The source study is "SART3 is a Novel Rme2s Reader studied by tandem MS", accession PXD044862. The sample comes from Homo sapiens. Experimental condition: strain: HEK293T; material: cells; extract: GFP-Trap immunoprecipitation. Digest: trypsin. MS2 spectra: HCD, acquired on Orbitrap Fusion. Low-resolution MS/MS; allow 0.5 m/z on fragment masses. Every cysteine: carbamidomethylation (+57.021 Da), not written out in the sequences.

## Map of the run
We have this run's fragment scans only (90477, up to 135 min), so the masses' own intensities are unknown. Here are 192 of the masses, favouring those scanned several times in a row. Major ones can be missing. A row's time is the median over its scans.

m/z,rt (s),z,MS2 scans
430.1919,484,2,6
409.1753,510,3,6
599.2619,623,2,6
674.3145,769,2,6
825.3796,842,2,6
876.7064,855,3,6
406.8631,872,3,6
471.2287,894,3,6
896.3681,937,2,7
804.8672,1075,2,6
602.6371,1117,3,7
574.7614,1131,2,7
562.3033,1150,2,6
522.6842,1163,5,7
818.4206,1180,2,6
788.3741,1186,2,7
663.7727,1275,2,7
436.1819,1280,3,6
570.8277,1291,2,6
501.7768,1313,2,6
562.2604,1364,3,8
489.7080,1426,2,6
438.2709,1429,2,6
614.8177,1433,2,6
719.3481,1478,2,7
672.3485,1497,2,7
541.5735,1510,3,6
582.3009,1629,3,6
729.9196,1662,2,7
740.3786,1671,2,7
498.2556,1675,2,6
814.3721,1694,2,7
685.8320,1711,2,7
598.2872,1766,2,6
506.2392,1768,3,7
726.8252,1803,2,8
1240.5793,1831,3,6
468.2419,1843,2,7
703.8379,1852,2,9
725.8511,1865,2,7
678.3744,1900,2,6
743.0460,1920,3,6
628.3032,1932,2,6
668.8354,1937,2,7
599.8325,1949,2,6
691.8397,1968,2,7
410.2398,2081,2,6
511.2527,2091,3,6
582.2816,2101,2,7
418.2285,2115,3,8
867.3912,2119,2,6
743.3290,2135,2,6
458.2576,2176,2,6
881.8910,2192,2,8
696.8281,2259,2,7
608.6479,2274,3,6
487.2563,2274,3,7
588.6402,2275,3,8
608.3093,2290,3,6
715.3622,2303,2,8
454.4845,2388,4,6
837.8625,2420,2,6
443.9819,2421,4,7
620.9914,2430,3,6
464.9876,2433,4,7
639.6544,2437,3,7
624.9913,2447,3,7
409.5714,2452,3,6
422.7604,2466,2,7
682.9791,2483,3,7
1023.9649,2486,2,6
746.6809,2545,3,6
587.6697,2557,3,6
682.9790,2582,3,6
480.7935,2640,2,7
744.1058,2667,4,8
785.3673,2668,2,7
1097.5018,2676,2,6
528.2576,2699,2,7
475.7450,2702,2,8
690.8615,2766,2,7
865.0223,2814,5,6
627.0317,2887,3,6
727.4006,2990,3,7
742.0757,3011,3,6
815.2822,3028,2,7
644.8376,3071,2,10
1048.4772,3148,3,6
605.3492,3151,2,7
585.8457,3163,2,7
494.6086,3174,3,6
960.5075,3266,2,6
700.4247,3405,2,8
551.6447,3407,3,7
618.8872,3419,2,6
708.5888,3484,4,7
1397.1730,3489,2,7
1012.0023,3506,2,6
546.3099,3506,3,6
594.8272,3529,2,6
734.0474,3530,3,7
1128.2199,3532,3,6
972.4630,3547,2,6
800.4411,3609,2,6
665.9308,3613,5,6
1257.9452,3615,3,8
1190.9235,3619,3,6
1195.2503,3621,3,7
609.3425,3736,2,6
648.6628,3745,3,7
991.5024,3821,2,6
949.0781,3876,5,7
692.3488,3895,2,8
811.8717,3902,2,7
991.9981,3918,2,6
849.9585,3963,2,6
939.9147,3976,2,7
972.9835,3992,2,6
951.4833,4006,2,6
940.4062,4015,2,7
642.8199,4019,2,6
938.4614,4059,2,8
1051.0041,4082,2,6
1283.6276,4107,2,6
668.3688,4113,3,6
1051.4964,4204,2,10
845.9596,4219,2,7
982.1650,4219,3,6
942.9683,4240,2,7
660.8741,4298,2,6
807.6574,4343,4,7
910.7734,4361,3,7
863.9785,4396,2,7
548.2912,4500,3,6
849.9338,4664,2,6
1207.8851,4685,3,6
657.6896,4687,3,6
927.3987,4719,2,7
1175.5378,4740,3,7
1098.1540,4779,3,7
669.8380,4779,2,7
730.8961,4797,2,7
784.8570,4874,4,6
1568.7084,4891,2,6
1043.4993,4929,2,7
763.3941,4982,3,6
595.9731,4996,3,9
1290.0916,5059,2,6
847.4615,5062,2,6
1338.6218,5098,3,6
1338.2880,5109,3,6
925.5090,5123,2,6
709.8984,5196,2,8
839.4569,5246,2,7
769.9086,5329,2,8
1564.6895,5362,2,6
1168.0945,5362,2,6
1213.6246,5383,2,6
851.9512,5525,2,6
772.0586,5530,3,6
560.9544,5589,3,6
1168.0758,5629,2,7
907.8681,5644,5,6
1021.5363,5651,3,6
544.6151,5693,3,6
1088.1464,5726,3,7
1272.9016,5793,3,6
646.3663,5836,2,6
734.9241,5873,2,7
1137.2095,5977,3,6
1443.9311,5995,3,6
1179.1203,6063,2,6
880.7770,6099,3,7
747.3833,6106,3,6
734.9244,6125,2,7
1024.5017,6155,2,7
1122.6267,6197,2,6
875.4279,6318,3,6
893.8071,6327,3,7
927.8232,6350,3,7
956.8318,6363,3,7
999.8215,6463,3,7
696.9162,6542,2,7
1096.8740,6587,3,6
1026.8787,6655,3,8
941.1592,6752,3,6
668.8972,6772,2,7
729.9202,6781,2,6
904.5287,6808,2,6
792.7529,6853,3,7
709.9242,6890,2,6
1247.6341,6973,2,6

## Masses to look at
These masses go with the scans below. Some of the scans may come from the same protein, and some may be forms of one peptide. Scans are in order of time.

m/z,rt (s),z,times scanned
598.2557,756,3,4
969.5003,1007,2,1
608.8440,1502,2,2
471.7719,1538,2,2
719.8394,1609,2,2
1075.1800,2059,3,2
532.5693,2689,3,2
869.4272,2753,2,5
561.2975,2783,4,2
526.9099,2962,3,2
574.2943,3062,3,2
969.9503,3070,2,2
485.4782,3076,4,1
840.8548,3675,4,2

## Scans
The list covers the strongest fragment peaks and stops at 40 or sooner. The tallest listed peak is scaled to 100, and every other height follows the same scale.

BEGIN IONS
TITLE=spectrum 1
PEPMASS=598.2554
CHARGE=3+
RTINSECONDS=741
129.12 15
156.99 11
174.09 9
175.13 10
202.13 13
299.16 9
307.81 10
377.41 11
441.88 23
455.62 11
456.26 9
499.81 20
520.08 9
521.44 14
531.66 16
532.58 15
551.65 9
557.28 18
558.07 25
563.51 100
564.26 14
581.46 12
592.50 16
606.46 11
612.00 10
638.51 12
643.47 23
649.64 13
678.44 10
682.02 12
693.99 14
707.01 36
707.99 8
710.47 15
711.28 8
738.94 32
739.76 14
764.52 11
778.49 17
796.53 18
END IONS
Putative peptide: GGSN[Deamidated]GGSNVGM[Oxidation]EDGERPR (95%)
Ions assigned: 175.13 y1, 557.28 y4, 638.51 y11^2, 682.02 y12^2, 710.47 y13^2, 738.94 y14^2, 796.53 y15^2, 202.13 b3, 299.16 b4-H2O, 174.09 a3, 531.66 y9^2 or y15^3, 581.46 y10^2 or b13-H2O^2, 592.50 parent-H2O^3

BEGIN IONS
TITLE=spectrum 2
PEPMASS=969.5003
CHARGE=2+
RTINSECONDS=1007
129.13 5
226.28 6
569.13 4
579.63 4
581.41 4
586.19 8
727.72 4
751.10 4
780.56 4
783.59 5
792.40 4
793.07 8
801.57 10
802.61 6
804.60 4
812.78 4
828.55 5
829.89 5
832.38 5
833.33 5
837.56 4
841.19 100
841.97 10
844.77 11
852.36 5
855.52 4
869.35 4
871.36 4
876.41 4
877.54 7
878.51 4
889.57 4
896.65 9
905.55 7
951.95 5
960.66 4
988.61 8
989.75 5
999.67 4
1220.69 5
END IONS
Putative peptide: KEPPKEETAQLTGPEAGR (90%)
Ions assigned: 586.19 y6, 999.67 y10, 792.40 y15^2, 841.19 y16^2, 905.55 y17^2, 896.65 y17-H2O^2, 960.66 parent-H2O^2

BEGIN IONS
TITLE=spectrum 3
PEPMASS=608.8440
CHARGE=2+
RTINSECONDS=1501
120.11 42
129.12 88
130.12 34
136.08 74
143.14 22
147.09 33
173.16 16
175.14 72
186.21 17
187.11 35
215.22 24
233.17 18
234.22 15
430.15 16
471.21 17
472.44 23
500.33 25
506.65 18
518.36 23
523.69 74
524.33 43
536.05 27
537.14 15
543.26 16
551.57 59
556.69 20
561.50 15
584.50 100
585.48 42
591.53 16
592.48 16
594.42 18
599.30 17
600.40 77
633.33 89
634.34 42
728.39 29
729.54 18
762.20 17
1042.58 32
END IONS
Putative peptide: EITKLNEELK (55%); alternatively DVFRDPALKR (20%)
More than one peptide fits the precursor and some of the fragments.
Ions assigned, taking the likeliest candidate: 147.09 y1, 518.36 y4, 472.44 b4, 129.12 y1-H2O, 500.33 y4-H2O, 728.39 y6-NH3, 215.22 a2, 729.54 y6-NH3 iso1

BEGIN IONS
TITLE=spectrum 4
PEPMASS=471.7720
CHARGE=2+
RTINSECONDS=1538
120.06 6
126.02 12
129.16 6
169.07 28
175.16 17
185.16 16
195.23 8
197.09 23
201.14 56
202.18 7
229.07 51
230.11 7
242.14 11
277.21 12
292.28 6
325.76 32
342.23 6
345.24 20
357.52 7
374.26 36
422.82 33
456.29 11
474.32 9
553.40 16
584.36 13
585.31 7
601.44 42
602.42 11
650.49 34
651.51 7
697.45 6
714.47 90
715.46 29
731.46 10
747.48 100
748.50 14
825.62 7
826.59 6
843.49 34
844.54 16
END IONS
Putative peptide: DLLNPKSR (90%); alternatively VELQQGLR (5%)
More than one peptide fits the precursor and some of the fragments.
Ions assigned, taking the likeliest candidate: 175.16 y1, 601.44 y5, 714.47 y6, 229.07 b2, 342.23 b3, 456.29 b4, 553.40 b5, 584.36 y5-NH3, 292.28 y5-H2O^2, 697.45 y6-NH3, 201.14 a2, 602.42 y5 iso1, 715.46 y6 iso1

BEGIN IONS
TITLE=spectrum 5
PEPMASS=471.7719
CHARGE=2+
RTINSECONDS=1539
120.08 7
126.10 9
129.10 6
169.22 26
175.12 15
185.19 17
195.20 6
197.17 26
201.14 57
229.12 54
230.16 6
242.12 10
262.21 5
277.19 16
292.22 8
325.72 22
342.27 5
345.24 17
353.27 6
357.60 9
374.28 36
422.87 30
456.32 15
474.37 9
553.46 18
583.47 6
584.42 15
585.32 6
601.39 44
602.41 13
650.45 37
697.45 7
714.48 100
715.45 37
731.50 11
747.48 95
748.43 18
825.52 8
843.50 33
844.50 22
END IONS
The same precursor as scan 4 and at about the same time. The peaks in common include that scan's b2, b3, b4, b5, y1, y5 and y6.
Putative peptide: DLLNPKSR (95%)
Ions assigned: 175.12 y1, 262.21 y2, 601.39 y5, 714.48 y6, 229.12 b2, 342.27 b3, 456.32 b4, 553.46 b5, 583.47 y5-H2O, 584.42 y5-NH3, 292.22 y5-H2O^2, 697.45 y6-NH3, 201.14 a2, 585.32 y5-NH3 iso1, 602.41 y5 iso1, 715.45 y6 iso1

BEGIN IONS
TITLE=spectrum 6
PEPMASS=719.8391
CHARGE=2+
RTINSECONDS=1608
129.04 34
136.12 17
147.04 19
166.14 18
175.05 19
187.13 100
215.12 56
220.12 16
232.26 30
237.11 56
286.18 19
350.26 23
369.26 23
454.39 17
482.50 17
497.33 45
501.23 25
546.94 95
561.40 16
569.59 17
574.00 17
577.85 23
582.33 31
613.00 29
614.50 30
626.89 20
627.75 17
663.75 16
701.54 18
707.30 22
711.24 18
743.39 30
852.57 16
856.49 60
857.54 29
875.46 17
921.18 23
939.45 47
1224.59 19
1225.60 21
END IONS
Putative peptide: TLATLSEN[Deamidated]NM[Oxidation]EAK (40%); alternatively TLATLSENN[Deamidated]M[Oxidation]EAK (35%)
Positional isomers that this scan does not fully resolve.
Ions assigned, taking the likeliest candidate: 147.04 y1, 939.45 y8, 1224.59 y11, 613.00 y11^2, 215.12 b2, 286.18 b3, 129.04 y1-H2O, 369.26 b4-H2O, 187.13 a2

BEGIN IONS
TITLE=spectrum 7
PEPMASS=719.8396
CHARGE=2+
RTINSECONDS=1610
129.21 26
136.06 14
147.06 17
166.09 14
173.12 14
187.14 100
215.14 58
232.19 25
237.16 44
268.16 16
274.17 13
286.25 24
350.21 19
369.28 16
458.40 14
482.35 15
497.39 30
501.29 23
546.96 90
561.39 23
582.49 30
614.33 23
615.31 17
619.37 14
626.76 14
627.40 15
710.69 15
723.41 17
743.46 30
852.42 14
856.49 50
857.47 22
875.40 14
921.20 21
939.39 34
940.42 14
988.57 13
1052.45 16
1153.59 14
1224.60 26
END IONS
Putative peptide: TLATLSEN[Deamidated]NM[Oxidation]EAK (50%); alternatively TLATLSENN[Deamidated]M[Oxidation]EAK (45%)
Positional isomers that this scan does not fully resolve.
Ions assigned, taking the likeliest candidate: 147.06 y1, 723.41 y6, 852.42 y7, 939.39 y8, 1052.45 y9, 1153.59 y10, 1224.60 y11, 215.14 b2, 286.25 b3, 129.21 y1-H2O, 268.16 b3-H2O, 369.28 b4-H2O, 482.35 b5-H2O, 187.14 a2, 710.69 parent-H2O^2, 940.42 y8 iso1

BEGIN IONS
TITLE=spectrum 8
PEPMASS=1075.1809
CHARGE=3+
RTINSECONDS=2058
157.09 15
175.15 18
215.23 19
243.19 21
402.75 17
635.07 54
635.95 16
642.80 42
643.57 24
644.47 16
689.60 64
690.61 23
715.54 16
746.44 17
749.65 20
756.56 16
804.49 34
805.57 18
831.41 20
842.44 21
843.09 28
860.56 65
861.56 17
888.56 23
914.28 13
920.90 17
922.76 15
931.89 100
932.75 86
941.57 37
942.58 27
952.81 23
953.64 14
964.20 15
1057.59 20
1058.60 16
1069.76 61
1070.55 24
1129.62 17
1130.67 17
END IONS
Putative peptide: no confident match

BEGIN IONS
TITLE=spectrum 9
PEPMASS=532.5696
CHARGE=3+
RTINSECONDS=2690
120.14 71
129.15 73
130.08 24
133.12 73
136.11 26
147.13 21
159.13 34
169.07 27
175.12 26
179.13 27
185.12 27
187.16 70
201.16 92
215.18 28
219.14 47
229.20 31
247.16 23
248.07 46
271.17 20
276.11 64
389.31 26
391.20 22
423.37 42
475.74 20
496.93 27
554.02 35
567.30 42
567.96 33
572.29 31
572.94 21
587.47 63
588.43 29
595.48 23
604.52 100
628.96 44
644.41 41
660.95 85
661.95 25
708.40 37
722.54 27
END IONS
Putative peptide: N[Deamidated]CLTNFHGM[Oxidation]DLTR (65%); alternatively NCLTN[Deamidated]FHGM[Oxidation]DLTR (30%)
Positional isomers that this scan does not fully resolve.
Ions assigned, taking the likeliest candidate: 175.12 y1, 389.31 y3, 708.40 y6, 423.37 y7^2, 496.93 y8^2, 554.02 y9^2, 248.07 a2, 276.11 y2 or b2, 595.48 b10-H2O^2 or y10-H2O^2, 604.52 y10^2 or b10^2, 660.95 y11^2 or b11^2, 120.14 Imm-F

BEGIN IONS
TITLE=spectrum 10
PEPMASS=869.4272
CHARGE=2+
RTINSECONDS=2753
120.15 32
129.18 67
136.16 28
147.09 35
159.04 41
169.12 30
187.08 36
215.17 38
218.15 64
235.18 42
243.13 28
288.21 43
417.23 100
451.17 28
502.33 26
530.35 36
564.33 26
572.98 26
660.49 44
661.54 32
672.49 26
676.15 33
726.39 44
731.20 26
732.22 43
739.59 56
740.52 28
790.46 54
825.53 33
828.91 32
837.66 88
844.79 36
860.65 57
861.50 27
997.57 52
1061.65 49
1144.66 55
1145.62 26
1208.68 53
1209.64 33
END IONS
Putative peptide: TGEEIFGTIGM[Oxidation]RPN[Deamidated]AK (85%)
Ions assigned: 147.09 y1, 218.15 y2, 790.46 y7, 1061.65 y10, 1208.68 y11, 159.04 b2, 288.21 b3, 417.23 b4, 530.35 b5, 129.18 y1-H2O, 502.33 a5, 860.65 parent-H2O^2, 120.15 Imm-F, 1209.64 y11 iso1

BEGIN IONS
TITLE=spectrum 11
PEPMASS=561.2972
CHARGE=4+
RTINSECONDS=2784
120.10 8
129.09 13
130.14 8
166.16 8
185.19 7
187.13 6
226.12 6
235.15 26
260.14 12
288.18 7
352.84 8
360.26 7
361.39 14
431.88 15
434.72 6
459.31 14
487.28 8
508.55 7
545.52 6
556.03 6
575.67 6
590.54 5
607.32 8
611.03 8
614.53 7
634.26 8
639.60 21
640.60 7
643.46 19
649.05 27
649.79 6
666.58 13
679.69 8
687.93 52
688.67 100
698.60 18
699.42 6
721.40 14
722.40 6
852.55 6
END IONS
Putative peptide: LPCVHFCQPQRPITFTLK (40%); alternatively CVIDICM[Oxidation]KLEEGKYLILK at M+1 (10%)
More than one peptide fits the precursor and some of the fragments.
Ions assigned, taking the likeliest candidate: 260.14 y2, 361.39 y3, 607.32 b5, 634.26 b10^2, 129.09 y1-H2O, 120.10 Imm-F

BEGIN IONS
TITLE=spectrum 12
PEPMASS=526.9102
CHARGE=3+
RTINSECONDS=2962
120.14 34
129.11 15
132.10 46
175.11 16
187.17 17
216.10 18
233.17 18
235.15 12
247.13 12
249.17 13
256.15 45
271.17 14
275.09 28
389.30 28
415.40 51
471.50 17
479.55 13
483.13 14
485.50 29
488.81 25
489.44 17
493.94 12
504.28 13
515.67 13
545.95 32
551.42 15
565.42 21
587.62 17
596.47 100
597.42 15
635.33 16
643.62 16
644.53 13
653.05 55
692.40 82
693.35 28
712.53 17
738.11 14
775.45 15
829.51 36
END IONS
Putative peptide: NCLTNFHGMDLTR (99%)
Ions assigned: 175.11 y1, 389.30 y3, 504.28 y4, 635.33 y5, 692.40 y6, 829.51 y7, 415.40 y7^2, 488.81 y8^2, 545.95 y9^2, 596.47 y10^2, 653.05 y11^2, 275.09 b2, 247.13 a2, 120.14 Imm-F, 693.35 y6 iso1

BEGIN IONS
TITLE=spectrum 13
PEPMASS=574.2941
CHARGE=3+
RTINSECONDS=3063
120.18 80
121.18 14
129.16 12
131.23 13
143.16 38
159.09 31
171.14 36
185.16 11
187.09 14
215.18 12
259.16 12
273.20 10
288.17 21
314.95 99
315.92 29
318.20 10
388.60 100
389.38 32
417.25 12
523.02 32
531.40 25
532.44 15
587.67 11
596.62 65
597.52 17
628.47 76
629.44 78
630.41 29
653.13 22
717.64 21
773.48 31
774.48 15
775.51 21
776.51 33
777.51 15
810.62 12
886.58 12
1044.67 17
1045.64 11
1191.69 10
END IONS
Relative to scan 10, the neutral mass is about 16.98 Da lighter. Shared peaks include scan 10's b2, b3 and b4. Moved by the same mass: scan 10's y7 to 773.48, y10 to 1044.67, y11 to 1191.69.
Putative peptide: TGEEIFGTIGMRPNAK (99%)
Ions assigned: 215.18 y4^2, 773.48 y7, 886.58 y8, 1044.67 y10, 523.02 y10^2, 1191.69 y11, 596.62 y11^2, 653.13 y12^2, 717.64 y13^2, 810.62 y15^2, 159.09 b2, 288.17 b3, 417.25 b4, 129.16 y1-H2O, 131.23 a2, 120.18 Imm-F, 774.48 y7 iso1, 1045.64 y10 iso1

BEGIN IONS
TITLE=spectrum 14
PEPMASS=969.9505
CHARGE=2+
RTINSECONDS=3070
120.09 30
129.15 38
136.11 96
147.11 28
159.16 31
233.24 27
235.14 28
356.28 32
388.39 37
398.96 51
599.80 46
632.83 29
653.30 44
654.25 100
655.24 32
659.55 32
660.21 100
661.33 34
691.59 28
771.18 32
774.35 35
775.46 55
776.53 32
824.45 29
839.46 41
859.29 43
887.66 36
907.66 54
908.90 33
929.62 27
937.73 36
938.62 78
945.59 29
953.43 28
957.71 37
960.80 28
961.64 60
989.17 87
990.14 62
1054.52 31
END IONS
Putative peptide: EKEHYCLADLASLM[Oxidation]DK (55%)
Ions assigned: 147.11 y1, 129.15 y1-H2O, 960.80 parent-H2O^2, 136.11 Imm-Y

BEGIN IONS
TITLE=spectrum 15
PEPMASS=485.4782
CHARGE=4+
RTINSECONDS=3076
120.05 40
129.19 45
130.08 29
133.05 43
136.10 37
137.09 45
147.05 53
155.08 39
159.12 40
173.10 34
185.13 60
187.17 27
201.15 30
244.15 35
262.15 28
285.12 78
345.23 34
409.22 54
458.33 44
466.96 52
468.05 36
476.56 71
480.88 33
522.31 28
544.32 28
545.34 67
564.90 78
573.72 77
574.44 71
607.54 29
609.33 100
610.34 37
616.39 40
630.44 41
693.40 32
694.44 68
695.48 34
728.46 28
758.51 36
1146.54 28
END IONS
Putative peptide: EKEHYCLADLASLM[Oxidation]DK (95%)
Ions assigned: 147.05 y1, 262.15 y2, 409.22 y3, 522.31 y4, 609.33 y5, 1146.54 b9, 573.72 b9^2, 630.44 b10^2, 129.19 y1-H2O, 136.10 Imm-Y, 610.34 y5 iso1

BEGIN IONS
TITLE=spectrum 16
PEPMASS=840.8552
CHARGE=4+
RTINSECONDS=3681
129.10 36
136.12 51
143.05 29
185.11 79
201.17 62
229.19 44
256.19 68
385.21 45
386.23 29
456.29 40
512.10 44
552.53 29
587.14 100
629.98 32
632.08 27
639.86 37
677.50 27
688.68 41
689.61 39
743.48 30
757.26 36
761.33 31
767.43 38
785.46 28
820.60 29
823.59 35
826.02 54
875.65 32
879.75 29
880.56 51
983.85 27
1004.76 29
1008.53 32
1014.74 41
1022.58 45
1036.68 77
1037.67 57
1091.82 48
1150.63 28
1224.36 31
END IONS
Putative peptide: [Acetyl]-AAAEAANCIM[Oxidation]EVSCGQAESSEKPNAEDM[Oxidation]TSK (90%)
Ions assigned: 1008.53 y9, 820.60 y15^2, 1036.68 y19^2, 1150.63 y21^2, 767.43 y21^3, 1224.36 y22^2, 185.11 b2, 256.19 b3, 385.21 b4, 456.29 b5, 1004.76 b19^2, 129.10 y1-H2O, 983.85 y18-H2O^2

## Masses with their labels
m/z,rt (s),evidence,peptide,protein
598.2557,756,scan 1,GGSN[Deamidated]GGSNVGM[Oxidation]EDGERPR,PRRC2A
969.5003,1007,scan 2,KEPPKEETAQLTGPEAGR,PRRC2A
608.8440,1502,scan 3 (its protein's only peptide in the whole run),EITKLNEELK (uncertain),"EEA1, if the peptide is right (rests on one peptide)"
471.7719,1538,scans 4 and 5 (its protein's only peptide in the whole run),DLLNPKSR,KIF1C (rests on one peptide)
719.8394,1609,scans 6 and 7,TLATLSEN[Deamidated]NM[Oxidation]EAK (site uncertain),MRPL46
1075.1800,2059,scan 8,not assigned,-
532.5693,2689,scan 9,N[Deamidated]CLTNFHGM[Oxidation]DLTR (site uncertain),RPS3A
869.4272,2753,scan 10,TGEEIFGTIGM[Oxidation]RPN[Deamidated]AK,PRMT1
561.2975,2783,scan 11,LPCVHFCQPQRPITFTLK (only a guess),-
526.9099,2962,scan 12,NCLTNFHGMDLTR,RPS3A
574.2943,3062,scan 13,TGEEIFGTIGMRPNAK,PRMT1
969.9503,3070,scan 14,EKEHYCLADLASLM[Oxidation]DK (uncertain),"MRPS27, if the peptide is right"
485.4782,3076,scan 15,EKEHYCLADLASLM[Oxidation]DK,MRPS27
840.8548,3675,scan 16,[Acetyl]-AAAEAANCIM[Oxidation]EVSCGQAESSEKPNAEDM[Oxidation]TSK,a variant or close relative of PRMT1

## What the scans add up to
- Scans 1 and 2: 2 peptides of Protein PRRC2A (PRRC2A, P48634). These scans cover residues 883-900 and 1224-1241 of its 2157 residues.
- Scans 10, 13 and 16: 2 peptides of Protein arginine N-methyltransferase 1 (PRMT1, Q99873) or of its close relatives.